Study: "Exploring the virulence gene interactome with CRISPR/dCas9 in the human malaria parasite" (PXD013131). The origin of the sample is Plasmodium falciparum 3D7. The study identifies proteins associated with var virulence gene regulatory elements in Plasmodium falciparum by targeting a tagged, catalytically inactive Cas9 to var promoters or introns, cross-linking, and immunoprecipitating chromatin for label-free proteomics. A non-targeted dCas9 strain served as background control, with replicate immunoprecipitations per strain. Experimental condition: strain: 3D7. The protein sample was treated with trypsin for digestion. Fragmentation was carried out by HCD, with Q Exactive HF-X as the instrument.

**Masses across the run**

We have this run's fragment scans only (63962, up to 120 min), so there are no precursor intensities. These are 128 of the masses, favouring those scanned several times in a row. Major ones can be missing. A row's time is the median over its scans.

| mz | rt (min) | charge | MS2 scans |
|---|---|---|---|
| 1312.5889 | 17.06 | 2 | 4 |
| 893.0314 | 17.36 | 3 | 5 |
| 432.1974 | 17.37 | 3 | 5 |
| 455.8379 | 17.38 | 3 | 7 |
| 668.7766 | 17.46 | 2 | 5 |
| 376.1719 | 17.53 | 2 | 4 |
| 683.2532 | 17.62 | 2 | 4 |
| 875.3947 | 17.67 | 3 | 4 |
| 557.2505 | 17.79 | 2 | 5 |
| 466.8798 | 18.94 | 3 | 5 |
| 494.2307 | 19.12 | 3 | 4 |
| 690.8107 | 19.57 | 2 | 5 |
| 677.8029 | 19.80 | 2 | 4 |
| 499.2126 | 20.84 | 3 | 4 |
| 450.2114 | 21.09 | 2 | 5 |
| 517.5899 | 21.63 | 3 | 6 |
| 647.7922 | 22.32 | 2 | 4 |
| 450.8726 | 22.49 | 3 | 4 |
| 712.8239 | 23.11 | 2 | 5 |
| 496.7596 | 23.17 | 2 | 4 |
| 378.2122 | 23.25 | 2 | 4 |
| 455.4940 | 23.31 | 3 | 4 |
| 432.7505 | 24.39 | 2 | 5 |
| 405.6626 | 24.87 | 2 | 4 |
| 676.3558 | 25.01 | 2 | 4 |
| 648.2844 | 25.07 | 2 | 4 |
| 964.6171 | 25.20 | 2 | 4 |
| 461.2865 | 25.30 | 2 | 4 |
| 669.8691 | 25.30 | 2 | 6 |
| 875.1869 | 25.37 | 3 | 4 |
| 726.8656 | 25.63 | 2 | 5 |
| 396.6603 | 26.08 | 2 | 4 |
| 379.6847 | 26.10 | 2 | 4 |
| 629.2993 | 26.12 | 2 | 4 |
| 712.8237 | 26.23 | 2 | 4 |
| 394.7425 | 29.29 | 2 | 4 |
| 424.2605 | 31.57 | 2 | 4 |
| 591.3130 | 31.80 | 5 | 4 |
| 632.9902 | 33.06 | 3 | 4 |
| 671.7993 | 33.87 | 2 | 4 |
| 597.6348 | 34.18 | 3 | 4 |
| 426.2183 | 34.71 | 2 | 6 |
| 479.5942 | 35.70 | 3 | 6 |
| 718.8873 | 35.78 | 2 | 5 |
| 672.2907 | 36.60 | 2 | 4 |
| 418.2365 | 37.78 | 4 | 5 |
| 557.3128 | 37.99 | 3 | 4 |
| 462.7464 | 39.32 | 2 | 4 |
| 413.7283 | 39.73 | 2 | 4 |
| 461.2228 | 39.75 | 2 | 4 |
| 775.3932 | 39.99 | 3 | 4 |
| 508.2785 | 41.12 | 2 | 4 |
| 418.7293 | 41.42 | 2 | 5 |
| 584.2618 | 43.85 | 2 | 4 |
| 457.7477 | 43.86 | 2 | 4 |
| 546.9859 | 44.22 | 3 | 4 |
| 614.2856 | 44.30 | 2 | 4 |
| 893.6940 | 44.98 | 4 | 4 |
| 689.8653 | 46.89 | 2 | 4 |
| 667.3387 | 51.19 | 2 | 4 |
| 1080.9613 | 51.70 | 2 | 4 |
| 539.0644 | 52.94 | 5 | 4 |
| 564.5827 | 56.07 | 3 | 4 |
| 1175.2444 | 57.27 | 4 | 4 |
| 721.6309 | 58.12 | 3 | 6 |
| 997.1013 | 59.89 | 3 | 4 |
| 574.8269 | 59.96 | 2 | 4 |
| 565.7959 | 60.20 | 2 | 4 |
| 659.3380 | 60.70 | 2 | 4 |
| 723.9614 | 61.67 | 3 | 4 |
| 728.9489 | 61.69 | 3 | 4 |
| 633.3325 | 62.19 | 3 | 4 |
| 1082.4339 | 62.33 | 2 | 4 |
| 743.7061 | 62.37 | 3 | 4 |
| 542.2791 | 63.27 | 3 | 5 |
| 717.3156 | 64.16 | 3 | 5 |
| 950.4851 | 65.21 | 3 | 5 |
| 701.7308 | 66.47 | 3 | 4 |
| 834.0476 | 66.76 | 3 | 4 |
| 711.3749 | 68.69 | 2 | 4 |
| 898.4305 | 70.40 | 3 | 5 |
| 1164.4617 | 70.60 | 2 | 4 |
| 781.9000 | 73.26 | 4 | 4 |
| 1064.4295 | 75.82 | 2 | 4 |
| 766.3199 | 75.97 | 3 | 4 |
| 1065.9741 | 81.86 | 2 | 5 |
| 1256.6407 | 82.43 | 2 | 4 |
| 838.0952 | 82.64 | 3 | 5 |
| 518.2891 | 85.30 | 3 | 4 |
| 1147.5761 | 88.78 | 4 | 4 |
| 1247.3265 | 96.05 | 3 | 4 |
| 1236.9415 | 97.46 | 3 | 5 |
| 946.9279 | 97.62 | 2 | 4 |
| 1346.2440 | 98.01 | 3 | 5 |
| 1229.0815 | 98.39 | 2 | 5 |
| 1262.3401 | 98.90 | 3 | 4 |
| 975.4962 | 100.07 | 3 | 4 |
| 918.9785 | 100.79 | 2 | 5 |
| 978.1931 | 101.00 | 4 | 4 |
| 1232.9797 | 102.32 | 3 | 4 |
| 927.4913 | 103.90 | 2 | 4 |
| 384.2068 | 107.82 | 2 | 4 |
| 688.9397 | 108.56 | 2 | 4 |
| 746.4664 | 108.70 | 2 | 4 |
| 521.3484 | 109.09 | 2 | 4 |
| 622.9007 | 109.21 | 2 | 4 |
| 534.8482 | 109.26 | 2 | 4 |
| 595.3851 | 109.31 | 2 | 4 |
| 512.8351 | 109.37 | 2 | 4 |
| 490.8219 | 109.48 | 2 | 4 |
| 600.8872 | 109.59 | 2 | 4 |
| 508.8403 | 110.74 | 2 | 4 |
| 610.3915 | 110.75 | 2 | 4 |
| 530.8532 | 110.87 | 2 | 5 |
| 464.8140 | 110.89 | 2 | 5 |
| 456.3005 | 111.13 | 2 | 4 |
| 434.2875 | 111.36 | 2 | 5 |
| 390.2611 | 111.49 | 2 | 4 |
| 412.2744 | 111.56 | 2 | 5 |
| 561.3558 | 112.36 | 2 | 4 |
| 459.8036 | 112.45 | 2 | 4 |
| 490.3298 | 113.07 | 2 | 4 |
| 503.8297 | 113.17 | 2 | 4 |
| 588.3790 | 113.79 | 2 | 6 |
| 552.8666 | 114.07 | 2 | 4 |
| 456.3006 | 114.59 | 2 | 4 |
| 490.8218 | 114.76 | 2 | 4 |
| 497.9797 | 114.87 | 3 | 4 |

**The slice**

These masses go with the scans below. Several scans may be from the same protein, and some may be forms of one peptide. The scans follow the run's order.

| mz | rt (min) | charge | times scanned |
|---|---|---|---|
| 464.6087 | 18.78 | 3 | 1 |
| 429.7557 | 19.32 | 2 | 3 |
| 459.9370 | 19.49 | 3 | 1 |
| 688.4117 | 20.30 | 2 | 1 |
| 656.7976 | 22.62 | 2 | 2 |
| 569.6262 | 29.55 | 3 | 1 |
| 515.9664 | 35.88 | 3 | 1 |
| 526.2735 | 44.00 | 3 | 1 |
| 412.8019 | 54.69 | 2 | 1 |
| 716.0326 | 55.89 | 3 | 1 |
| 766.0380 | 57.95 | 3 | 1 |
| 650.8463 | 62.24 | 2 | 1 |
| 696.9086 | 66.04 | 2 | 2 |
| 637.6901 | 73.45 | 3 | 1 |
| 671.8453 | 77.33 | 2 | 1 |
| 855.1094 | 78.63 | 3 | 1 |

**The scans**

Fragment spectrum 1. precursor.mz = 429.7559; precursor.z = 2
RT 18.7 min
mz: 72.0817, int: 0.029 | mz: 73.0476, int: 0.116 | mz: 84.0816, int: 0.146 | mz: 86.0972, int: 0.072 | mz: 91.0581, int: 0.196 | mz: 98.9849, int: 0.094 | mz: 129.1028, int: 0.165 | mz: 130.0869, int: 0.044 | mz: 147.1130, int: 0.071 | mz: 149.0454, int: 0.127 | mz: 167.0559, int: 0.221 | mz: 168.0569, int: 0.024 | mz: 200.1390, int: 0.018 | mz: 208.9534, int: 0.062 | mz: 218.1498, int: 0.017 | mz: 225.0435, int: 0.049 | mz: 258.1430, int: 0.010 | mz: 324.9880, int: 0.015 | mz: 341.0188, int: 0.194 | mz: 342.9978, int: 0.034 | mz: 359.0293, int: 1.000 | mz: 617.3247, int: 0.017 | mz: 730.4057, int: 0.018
ID: KIDNLQK
Estimated confidence: 65%
Could also be: KLNINEK (10%)
Source protein: Nuclear segregation protein (PF3D7_0617200, C6KT13), if the peptide is right
Assigned peaks (top candidate): y1-18 129.10, Imm-K-17 84.08, Imm-L/I 86.10, y1 147.11, y1-17 130.09, y6 730.41, y5 617.32, y2-17 258.14

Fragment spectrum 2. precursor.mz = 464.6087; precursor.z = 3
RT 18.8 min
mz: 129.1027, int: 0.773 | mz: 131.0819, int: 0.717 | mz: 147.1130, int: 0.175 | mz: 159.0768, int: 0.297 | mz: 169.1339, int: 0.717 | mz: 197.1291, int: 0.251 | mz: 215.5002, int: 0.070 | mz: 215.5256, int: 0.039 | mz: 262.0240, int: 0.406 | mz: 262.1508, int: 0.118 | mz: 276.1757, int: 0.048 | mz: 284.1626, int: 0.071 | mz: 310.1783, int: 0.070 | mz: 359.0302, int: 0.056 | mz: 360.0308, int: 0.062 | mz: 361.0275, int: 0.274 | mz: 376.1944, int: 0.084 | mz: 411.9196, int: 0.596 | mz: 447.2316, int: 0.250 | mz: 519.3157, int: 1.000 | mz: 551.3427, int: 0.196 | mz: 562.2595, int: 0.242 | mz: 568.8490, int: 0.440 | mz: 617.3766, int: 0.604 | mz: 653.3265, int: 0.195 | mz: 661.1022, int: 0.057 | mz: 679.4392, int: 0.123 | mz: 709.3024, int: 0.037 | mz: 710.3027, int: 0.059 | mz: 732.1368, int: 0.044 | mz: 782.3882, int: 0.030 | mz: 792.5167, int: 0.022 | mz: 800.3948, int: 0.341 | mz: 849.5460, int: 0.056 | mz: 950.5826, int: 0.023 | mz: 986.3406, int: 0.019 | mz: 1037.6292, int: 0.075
ID: SAPVSTGIKK[Methyl]PHR
Estimated confidence: 70%
Could also be: SAPVSTGIKKPHR[Methyl] (15%)
Source protein: a variant or close relative of Histone H3 (PF3D7_0610400, C6KSV0)
Assigned peaks (top candidate): y9^2 519.32, int PV-28 169.13, a2 131.08, y11^2 617.38, y11^3 411.92, y10^2 568.85, b2 159.08, int PV 197.13, y4 551.34, y5 679.44, y9 1037.63, int PVS 284.16, y7 849.55, y4^2 276.18, y8 950.58, y6 792.52

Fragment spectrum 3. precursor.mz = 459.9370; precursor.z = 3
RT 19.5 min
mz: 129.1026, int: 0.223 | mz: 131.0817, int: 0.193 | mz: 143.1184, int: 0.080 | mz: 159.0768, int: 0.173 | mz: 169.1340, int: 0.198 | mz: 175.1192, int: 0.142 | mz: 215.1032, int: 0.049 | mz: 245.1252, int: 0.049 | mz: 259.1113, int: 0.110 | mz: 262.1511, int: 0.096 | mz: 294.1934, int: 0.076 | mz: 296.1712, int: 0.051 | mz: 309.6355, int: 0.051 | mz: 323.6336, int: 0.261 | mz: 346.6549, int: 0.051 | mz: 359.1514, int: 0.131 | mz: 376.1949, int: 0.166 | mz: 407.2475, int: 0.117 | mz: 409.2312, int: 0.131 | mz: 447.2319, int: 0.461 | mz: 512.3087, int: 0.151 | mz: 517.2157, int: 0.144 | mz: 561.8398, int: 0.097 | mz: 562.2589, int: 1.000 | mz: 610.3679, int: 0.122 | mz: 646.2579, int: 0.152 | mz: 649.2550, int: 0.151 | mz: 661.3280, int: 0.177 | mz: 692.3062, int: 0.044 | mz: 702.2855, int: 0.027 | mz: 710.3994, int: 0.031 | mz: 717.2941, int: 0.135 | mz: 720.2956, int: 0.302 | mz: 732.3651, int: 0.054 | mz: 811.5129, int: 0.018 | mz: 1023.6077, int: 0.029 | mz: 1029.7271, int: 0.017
ID: SAPVSTGIKKPHR
Estimated confidence: 90%
Source protein: a variant or close relative of Histone H3 (PF3D7_0610400, C6KSV0)
Assigned peaks: a2 131.08, b2 159.08, y9^2 512.31, y1 175.12, y3 409.23, y11^2 610.37, y11^3 407.25, y10^2 561.84, y9 1023.61

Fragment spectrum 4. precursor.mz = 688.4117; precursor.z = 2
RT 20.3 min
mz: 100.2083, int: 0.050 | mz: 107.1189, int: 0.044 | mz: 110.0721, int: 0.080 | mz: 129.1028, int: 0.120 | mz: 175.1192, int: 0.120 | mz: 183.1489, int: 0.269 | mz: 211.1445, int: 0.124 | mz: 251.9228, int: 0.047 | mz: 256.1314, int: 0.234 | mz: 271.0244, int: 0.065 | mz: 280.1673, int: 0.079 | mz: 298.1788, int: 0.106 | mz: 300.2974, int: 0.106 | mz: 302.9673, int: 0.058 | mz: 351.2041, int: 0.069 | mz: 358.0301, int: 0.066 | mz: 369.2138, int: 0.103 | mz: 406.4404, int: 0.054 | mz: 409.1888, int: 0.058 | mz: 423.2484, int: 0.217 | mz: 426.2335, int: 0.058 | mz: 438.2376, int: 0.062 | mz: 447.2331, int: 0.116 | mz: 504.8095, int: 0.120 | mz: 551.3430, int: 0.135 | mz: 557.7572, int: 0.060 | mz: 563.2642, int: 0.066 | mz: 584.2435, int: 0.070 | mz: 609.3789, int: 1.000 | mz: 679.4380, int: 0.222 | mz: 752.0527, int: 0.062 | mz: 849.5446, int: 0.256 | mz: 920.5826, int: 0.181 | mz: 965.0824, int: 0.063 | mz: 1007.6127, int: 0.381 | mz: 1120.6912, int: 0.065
ID: SAPISAGIKK[Methyl]PHR
Estimated confidence: 30%
Could also be: SAPISAGIKKPHR[Methyl] (30%)
Source protein: Histone H3 (PF3D7_0610400, C6KSV0), if the peptide is right
Assigned peaks (top candidate): y11^2 609.38, y9 1007.61, int PI-28 183.15, y7 849.54, b3 256.13, y5 679.44, y8 920.58, y4 551.34, int PI 211.14, y1 175.12, int PIS 298.18, b4 369.21, Imm-H 110.07, int PIS-18 280.17, b4-18 351.20, y10 1120.69, b5-18 438.24, int PISAG 426.23

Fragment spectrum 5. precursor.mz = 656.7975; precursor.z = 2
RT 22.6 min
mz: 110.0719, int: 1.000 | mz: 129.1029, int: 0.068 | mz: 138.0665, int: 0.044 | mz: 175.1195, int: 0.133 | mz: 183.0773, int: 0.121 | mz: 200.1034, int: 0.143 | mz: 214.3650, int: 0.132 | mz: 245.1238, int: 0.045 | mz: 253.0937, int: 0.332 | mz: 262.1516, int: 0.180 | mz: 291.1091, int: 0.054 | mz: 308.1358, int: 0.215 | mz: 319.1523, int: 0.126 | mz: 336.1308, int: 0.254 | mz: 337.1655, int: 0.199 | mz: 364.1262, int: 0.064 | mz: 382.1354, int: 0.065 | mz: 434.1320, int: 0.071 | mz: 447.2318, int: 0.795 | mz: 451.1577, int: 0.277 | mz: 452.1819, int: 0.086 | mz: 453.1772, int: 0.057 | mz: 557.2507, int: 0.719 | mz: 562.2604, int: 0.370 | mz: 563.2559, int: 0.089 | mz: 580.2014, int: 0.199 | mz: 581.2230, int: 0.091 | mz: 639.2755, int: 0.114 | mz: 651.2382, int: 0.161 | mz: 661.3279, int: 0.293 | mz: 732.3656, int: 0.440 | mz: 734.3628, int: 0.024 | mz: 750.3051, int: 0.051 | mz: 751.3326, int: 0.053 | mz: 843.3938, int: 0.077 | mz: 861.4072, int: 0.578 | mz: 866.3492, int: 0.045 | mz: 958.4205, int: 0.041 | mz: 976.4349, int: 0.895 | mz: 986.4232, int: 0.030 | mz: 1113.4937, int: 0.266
ID: unidentified

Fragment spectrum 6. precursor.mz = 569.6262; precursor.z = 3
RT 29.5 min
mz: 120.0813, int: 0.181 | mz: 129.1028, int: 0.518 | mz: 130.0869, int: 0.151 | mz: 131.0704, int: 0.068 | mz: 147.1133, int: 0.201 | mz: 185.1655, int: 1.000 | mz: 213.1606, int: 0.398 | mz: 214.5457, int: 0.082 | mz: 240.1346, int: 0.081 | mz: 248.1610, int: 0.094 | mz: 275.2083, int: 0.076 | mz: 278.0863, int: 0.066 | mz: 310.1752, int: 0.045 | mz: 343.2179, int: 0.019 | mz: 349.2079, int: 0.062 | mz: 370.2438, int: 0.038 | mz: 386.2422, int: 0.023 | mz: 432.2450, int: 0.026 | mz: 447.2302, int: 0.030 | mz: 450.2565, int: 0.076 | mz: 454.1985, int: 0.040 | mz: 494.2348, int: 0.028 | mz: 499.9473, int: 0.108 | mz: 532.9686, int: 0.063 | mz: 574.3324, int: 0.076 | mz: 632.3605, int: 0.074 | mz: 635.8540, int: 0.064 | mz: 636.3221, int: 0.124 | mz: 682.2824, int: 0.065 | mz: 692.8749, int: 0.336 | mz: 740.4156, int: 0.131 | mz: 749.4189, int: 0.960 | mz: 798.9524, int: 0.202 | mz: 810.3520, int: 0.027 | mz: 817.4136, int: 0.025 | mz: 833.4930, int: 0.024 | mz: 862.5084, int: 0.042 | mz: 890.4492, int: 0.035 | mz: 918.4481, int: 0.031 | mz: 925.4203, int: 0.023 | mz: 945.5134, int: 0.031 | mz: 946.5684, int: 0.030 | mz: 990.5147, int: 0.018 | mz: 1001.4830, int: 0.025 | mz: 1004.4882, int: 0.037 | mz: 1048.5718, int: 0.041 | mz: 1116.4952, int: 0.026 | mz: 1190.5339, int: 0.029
ID: KQIGFENEEDIEKK
Estimated confidence: 99%
Source protein: Nuclear segregation protein (PF3D7_0617200, C6KT13)
Assigned peaks: y1-18 129.10, y1 147.11, Imm-F 120.08, y1-17 130.09, b2-17 240.13, y2 275.21, b5 574.33, y5 632.36, b3 370.24, y8 1004.49, y7 890.45, b10 1190.53, y8-17^2 494.23, y9-17 1116.50, b7 817.41, y3-18 386.24

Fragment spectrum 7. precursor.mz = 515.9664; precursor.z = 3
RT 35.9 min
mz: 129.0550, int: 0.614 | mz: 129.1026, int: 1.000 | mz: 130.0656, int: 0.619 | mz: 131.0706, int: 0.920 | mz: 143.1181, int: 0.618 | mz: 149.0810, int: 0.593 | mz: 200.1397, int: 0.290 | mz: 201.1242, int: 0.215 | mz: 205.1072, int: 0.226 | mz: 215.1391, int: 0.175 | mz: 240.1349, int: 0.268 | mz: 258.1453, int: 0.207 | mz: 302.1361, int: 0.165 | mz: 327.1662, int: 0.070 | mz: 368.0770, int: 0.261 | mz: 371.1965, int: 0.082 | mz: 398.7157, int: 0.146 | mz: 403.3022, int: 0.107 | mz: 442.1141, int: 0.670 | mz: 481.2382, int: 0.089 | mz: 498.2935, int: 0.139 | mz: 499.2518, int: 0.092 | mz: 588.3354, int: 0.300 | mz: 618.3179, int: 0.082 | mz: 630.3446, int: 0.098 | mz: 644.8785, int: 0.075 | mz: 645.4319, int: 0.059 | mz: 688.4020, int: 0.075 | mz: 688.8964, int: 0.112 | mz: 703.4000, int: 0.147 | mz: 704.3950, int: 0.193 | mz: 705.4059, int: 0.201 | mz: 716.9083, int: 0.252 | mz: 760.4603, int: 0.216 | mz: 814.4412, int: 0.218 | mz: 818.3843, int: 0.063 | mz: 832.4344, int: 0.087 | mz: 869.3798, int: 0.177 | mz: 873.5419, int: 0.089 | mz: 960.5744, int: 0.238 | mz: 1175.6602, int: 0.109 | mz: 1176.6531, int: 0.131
ID: LGSISQSIDEIKKK
Estimated confidence: 99%
Source protein: Nuclear segregation protein (PF3D7_0617200, C6KT13)
Assigned peaks: y1-18 129.10, a2 143.12, y10^2 588.34, b3-18 240.13, y13^2 716.91, y8 960.57, y6 760.46, b3 258.15, y10 1175.66, y3 403.30, y7 873.54, y12^2 688.40, y11^2 644.88, y5 645.43

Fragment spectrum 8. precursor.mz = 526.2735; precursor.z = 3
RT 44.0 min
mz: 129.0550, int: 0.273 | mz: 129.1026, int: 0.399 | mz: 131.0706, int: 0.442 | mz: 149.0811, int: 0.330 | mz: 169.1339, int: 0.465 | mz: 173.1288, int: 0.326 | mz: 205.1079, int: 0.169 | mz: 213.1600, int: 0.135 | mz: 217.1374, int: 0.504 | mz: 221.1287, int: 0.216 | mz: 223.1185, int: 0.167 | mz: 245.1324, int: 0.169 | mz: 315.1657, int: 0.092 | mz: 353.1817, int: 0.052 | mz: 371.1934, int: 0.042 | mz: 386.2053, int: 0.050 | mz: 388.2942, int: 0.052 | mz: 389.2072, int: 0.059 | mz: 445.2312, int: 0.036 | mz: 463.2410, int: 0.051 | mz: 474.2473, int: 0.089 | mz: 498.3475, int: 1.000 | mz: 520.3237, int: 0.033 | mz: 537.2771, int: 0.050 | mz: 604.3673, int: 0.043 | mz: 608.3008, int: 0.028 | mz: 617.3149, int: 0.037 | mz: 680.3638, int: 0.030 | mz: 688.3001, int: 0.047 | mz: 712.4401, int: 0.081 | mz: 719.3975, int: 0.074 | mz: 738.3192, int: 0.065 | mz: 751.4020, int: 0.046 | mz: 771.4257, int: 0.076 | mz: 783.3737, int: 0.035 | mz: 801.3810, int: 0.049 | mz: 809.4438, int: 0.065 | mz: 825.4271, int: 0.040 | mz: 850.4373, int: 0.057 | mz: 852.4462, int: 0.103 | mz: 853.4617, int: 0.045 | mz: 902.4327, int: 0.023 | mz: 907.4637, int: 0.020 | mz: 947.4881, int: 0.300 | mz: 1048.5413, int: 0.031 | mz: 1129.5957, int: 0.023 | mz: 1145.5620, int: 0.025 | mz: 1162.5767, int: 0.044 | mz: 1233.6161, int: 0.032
ID: IMVANTPMDTDKIK
Estimated confidence: 99%
Source protein: CCT-beta (PF3D7_0306800, O97247)
Assigned peaks: a2 217.14, y1-18 129.10, y8 947.49, b2 245.13, y8^2 474.25, y6 719.40, y7 850.44, y3 388.29, int VANT 386.21, int PMDTDK 688.30, y10 1162.58, y5 604.37, y11^2 617.31, y11 1233.62, y9 1048.54, y11-18^2 608.30, y10-17 1145.56

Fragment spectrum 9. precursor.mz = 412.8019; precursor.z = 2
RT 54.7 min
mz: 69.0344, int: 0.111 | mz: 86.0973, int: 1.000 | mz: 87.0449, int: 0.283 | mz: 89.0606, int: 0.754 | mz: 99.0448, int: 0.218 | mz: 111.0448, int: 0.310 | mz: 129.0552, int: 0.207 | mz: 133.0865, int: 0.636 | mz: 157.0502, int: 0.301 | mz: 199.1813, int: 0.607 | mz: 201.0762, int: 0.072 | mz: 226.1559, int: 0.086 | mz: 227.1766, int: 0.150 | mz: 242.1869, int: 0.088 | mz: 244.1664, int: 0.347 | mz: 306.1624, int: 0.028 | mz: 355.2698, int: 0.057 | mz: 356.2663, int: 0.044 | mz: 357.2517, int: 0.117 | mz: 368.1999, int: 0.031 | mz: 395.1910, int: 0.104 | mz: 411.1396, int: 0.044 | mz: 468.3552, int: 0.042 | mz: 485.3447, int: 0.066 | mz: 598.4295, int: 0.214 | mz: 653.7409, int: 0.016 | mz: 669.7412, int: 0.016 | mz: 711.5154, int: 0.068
ID: LKILIPK
Estimated confidence: 95%
Source protein: SNARE associated Golgi protein, putative (PF3D7_0611000, C6KSV5)
Assigned peaks: Imm-L/I 86.10, y2 244.17, y3 357.25, b2 242.19, y2-18 226.16, y6 711.52, b3 355.27, y6^2 356.27, b4 468.36

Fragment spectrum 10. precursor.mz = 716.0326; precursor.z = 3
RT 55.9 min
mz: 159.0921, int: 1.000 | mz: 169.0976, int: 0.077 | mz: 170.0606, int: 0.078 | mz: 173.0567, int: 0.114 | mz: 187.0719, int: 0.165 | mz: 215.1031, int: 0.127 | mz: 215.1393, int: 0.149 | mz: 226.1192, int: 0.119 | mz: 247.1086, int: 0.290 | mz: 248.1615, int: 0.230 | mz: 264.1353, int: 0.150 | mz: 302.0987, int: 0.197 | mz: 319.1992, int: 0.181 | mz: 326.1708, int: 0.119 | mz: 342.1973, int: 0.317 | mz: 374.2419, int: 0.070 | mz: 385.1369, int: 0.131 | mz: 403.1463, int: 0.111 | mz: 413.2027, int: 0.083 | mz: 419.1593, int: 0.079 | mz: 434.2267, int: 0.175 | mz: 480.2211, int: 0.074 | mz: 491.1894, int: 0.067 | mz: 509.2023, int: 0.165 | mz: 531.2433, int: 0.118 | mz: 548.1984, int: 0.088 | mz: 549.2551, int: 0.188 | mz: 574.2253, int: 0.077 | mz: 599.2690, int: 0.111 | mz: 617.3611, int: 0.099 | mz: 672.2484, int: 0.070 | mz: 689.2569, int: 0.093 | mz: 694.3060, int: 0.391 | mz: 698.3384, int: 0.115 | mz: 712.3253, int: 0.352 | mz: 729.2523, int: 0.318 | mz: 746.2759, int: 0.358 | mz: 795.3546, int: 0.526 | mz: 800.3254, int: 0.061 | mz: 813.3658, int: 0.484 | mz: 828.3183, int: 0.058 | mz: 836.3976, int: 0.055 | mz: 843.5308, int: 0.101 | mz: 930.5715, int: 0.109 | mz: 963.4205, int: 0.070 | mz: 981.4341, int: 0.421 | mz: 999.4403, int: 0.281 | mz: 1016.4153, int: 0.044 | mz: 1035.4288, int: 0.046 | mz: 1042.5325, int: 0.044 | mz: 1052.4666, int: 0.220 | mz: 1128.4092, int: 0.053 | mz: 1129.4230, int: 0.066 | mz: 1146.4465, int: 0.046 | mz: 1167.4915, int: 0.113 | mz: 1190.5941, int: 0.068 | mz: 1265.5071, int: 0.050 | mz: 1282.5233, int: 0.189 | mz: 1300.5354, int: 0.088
ID: LNDHLENTDYSLLDKLNK via the M+1 peak
Estimated confidence: 85%
Source protein: Erythrocyte membrane-associated antigen (PF3D7_0703500, Q8IC35)
Assigned peaks: b14-18^2 813.37, b9 1052.47, b10-18^2 599.27, y8 930.57, y7 843.53, y5 617.36, b4 480.22, y3 374.24, b7 836.40, b9-17 1035.43

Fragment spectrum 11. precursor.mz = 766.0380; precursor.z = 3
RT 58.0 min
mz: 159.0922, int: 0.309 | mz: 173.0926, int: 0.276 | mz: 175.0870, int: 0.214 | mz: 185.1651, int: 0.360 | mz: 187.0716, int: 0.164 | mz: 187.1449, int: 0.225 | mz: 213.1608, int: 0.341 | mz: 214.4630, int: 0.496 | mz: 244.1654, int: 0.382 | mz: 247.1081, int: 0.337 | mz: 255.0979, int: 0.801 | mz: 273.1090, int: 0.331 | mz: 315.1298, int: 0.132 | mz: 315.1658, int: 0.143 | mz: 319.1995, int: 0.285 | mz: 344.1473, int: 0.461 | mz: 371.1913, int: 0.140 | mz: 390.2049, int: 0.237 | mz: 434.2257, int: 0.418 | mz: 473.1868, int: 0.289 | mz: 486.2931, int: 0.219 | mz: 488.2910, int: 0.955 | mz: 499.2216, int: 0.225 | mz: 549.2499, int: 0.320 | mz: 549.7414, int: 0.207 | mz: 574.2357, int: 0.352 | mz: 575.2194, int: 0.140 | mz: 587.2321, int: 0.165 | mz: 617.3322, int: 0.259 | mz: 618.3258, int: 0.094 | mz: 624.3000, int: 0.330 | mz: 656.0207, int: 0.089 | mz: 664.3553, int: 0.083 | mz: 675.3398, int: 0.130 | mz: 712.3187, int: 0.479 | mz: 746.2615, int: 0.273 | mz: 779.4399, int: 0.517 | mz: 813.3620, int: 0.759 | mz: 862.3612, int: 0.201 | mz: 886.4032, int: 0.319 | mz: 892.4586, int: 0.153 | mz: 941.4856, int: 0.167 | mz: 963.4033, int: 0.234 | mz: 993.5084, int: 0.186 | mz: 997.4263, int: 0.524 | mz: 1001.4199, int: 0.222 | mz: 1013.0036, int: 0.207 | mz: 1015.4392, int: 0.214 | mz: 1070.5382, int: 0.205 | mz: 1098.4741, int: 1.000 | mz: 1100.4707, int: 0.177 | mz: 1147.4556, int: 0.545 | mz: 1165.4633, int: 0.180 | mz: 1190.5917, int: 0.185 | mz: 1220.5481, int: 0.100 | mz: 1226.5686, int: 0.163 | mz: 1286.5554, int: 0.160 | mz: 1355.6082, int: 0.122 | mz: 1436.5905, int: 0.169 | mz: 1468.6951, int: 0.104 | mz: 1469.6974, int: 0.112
ID: [Acetyl]-TEAENIKIEKPDFDAYNEK
Estimated confidence: 99%
Source protein: Nuclear segregation protein (PF3D7_0617200, C6KT13)
Assigned peaks: y9 1098.47, b2-18 255.10, b3 344.15, b2 273.11, y5 624.30, y7 886.40, b4 473.19, y8 1001.42, y9^2 549.74, b9 1070.54, b8 941.49, b5 587.23, y10 1226.57, int AEN 315.13, y17^3 675.34, y11 1355.61, y12 iso1 1469.70, y12 1468.70

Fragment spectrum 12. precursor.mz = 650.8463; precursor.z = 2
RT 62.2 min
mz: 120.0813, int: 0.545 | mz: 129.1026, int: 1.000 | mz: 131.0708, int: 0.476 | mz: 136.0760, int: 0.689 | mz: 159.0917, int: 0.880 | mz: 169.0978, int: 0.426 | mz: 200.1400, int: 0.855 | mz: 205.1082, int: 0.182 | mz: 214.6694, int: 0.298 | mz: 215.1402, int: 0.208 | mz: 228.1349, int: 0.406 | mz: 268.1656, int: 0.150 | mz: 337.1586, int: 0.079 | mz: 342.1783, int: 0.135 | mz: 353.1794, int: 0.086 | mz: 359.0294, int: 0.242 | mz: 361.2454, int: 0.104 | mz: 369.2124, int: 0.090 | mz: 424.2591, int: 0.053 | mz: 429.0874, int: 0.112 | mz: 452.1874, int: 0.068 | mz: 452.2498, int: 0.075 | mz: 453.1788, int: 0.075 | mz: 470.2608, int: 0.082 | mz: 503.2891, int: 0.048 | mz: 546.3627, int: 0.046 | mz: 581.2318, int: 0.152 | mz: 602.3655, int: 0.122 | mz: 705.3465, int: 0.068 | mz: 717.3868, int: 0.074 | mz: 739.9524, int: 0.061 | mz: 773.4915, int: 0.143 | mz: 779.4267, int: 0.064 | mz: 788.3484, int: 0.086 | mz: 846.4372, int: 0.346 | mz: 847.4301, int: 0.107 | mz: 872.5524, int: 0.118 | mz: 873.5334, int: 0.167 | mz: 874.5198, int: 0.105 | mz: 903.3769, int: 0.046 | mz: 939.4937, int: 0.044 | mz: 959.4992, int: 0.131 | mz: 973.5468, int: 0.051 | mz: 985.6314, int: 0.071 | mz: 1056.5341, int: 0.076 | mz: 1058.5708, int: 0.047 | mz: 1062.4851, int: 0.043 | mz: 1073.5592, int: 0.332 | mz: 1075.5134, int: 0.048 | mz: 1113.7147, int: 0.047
ID: NINIEDVTNLR
Estimated confidence: 99%
Source protein: Uncharacterized protein (PF3D7_0928200, Q8I2M7)
Assigned peaks: a2 200.14, b2 228.13, y7 846.44, y9 1073.56, b3 342.18, y8 959.50, y5 602.37, int INIE 470.26, y9-17 1056.53, y6 717.39, y4 503.29

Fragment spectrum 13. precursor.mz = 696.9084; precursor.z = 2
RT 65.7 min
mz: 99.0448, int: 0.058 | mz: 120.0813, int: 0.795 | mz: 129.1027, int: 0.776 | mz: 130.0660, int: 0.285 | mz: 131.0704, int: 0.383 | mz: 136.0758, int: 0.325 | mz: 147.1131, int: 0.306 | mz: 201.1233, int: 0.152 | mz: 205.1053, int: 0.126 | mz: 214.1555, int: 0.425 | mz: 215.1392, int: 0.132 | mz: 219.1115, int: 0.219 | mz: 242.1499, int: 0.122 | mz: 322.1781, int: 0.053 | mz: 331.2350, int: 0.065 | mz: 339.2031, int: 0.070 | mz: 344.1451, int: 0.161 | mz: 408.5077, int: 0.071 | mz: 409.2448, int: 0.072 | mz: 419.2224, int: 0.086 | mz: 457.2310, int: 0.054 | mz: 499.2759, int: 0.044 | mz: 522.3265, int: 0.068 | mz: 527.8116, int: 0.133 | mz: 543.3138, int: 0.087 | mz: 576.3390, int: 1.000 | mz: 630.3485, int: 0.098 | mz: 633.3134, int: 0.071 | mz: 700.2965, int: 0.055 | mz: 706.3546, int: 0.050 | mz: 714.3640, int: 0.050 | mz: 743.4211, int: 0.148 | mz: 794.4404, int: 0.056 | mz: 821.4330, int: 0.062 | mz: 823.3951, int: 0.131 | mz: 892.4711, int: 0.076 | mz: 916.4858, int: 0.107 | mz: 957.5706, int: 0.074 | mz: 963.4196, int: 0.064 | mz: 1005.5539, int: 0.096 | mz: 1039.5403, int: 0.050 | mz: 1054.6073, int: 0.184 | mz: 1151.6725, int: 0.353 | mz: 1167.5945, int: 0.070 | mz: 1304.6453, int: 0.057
ID: QLPPTIISPDAIK
Estimated confidence: 99%
Source protein: Erythrocyte membrane-associated antigen (PF3D7_0703500, Q8IC35)
Assigned peaks: y11^2 576.34, y1-18 129.10, a2 214.16, y11 1151.67, y1 147.11, y10 1054.61, int IS 201.12, y10^2 527.81, int TI 215.14, b2 242.15, y6 630.35, y5 543.31, y9 957.57, int LPPT 409.24, b3 339.20, int PPTII 522.33, y3 331.24, b3-17 322.18

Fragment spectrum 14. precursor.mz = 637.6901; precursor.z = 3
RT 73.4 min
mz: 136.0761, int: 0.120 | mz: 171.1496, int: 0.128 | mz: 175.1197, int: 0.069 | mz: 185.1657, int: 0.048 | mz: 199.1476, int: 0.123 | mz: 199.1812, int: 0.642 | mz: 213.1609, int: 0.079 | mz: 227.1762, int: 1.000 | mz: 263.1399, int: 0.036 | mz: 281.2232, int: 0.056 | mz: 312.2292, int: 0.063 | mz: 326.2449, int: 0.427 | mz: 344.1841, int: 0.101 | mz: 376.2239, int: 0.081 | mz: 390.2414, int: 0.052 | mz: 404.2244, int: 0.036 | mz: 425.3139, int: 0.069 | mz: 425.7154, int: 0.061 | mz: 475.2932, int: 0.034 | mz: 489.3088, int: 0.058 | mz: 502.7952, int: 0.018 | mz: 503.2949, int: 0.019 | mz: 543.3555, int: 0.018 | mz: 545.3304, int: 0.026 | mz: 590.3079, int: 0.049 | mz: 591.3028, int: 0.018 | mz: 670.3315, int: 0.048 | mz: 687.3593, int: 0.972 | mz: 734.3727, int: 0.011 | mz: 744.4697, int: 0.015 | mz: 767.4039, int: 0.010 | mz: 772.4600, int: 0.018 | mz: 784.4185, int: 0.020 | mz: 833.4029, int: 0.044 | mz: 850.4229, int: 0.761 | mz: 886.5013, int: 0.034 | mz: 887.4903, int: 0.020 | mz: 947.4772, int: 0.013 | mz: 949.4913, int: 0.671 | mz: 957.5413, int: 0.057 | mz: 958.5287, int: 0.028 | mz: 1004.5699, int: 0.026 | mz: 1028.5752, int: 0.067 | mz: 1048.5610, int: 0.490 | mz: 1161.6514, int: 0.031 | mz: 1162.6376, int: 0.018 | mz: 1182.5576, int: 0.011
ID: ILAVADSNVAANNLVEGLK
Estimated confidence: 90%
Source protein: Erythrocyte membrane-associated antigen (PF3D7_0703500, Q8IC35)
Assigned peaks: b2 227.18, a2 199.18, y10 1028.58, y9 957.54, y8 886.50, y5 545.33, b8 784.42, y7 772.46
Probable co-eluting peptide: LLVVYPWTQR, charge 2, m/z 637.87; its peaks: y1 175.12, b3 326.24, y3 404.22, b4 425.31, y4 590.31, y5 687.36, y6 850.42, y7 949.49, y8 1048.56, y9 1161.65

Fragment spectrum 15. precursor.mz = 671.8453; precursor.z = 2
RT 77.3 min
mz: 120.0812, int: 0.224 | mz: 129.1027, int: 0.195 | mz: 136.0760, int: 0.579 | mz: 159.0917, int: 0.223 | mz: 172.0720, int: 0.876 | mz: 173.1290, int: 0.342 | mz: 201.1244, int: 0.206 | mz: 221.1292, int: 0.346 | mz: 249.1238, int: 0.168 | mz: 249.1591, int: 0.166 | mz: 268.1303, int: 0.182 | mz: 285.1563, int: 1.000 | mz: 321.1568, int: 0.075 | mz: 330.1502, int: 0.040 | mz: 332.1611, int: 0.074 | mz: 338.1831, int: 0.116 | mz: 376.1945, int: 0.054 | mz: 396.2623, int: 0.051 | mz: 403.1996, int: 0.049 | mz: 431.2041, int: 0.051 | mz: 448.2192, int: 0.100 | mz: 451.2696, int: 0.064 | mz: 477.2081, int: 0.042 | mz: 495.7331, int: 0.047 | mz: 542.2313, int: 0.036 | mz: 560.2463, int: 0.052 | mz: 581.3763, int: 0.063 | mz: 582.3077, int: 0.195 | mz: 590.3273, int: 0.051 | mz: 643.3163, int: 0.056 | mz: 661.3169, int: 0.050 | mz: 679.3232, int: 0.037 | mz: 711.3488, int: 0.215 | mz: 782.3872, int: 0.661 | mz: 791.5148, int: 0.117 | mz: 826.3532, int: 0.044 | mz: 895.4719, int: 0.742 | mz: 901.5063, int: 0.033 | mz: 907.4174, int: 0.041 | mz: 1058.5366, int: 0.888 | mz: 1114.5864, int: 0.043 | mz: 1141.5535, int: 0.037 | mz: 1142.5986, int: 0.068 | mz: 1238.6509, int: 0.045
ID: NGLYLAEMLYR
Estimated confidence: 99%
Source protein: Autophagy-related protein 18 (PF3D7_1012900, Q8IJR6)
Assigned peaks: b3 285.16, y8 1058.54, b2 172.07, y7 895.47, y6 782.39, Imm-Y 136.08, y5 711.35, y4 582.31, b3-17 268.13, y2 338.18, b4 448.22, y2-17 321.16, y3 451.27

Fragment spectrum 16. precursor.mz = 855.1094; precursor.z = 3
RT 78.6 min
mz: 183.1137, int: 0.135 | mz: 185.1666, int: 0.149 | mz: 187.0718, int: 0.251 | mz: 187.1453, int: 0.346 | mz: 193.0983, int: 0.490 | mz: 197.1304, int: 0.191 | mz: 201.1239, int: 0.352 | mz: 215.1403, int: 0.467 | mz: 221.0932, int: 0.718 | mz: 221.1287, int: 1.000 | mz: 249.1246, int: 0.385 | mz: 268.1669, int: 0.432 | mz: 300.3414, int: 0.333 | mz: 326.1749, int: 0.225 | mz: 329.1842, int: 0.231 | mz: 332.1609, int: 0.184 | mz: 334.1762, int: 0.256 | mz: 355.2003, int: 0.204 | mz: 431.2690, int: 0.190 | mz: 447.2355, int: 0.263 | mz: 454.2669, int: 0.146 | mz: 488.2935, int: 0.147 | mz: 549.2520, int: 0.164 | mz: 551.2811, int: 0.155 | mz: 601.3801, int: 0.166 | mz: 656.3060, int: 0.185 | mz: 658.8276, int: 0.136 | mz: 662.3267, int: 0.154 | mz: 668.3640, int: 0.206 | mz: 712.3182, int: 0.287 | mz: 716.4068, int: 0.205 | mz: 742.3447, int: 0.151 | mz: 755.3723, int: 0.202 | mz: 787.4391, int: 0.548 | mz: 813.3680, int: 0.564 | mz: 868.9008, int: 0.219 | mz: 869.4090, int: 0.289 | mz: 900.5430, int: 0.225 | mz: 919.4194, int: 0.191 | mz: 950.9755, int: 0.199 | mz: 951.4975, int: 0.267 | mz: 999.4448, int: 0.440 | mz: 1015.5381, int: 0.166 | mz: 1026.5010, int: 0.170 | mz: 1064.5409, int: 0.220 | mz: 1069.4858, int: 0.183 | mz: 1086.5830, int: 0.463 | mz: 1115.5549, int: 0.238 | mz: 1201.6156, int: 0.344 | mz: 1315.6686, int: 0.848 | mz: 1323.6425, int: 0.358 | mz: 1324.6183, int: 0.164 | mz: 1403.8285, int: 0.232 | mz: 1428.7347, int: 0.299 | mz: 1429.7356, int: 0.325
ID: GYLTNLNASSLINDADIADINKAR via the M+1 peak
Estimated confidence: 90%
Source protein: Pre-mRNA-processing factor 6, putative (PF3D7_1110200, Q8IIR0)
Assigned peaks: y12 1315.67, b2 221.09, y7 787.44, a2 193.10, y10 1086.58, y11 1201.62, y13 iso1 1429.74, y13 1428.73, b3 334.18, int LTN 329.18, y8 900.54, y20^2 1064.54, y6 716.41, y18^2 950.98, y5 601.38, y9 1015.54, y4 488.29

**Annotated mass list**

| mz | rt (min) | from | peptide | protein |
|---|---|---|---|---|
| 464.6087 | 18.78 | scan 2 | SAPVSTGIKK[Methyl]PHR (site uncertain) | a variant or close relative of Histone H3 (C6KSV0) |
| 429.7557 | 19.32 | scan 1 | KIDNLQK (uncertain) | Nuclear segregation protein (C6KT13), if the peptide is right |
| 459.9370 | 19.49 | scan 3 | SAPVSTGIKKPHR | a variant or close relative of Histone H3 (C6KSV0) |
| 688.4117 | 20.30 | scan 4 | SAPISAGIKK[Methyl]PHR (only a guess) | Histone H3 (C6KSV0), if the peptide is right |
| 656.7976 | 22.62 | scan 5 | unknown | - |
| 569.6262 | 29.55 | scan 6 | KQIGFENEEDIEKK | Nuclear segregation protein (C6KT13) |
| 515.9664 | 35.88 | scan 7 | LGSISQSIDEIKKK | Nuclear segregation protein (C6KT13) |
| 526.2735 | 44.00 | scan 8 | IMVANTPMDTDKIK | CCT-beta (O97247) |
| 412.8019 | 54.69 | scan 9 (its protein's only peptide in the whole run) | LKILIPK | SNARE associated Golgi protein, putative (C6KSV5) (rests on one peptide) |
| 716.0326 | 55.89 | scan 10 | LNDHLENTDYSLLDKLNK via the M+1 peak | Erythrocyte membrane-associated antigen (Q8IC35) |
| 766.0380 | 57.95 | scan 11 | [Acetyl]-TEAENIKIEKPDFDAYNEK | Nuclear segregation protein (C6KT13) |
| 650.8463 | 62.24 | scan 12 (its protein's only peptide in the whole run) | NINIEDVTNLR | Uncharacterized protein (Q8I2M7) (rests on one peptide) |
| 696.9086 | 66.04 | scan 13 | QLPPTIISPDAIK | Erythrocyte membrane-associated antigen (Q8IC35) |
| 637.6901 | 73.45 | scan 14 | ILAVADSNVAANNLVEGLK | Erythrocyte membrane-associated antigen (Q8IC35) |
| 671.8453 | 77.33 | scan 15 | NGLYLAEMLYR | Autophagy-related protein 18 (Q8IJR6) |
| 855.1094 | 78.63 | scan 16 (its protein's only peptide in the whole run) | GYLTNLNASSLINDADIADINKAR via the M+1 peak | Pre-mRNA-processing factor 6, putative (Q8IIR0) (rests on one peptide) |

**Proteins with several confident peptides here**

- Scans 6, 7 and 11: 3 peptides of Nuclear segregation protein (PF3D7_0617200, C6KT13). These scans cover residues 2-34 and 103-116 of its 446 residues. Scan 1 may belong here too.
- Scans 10, 13 and 14: 3 peptides of Erythrocyte membrane-associated antigen (PF3D7_0703500, Q8IC35). These scans cover residues 1840-1858, 1971-1983 and 2215-2232 of its 2299 residues.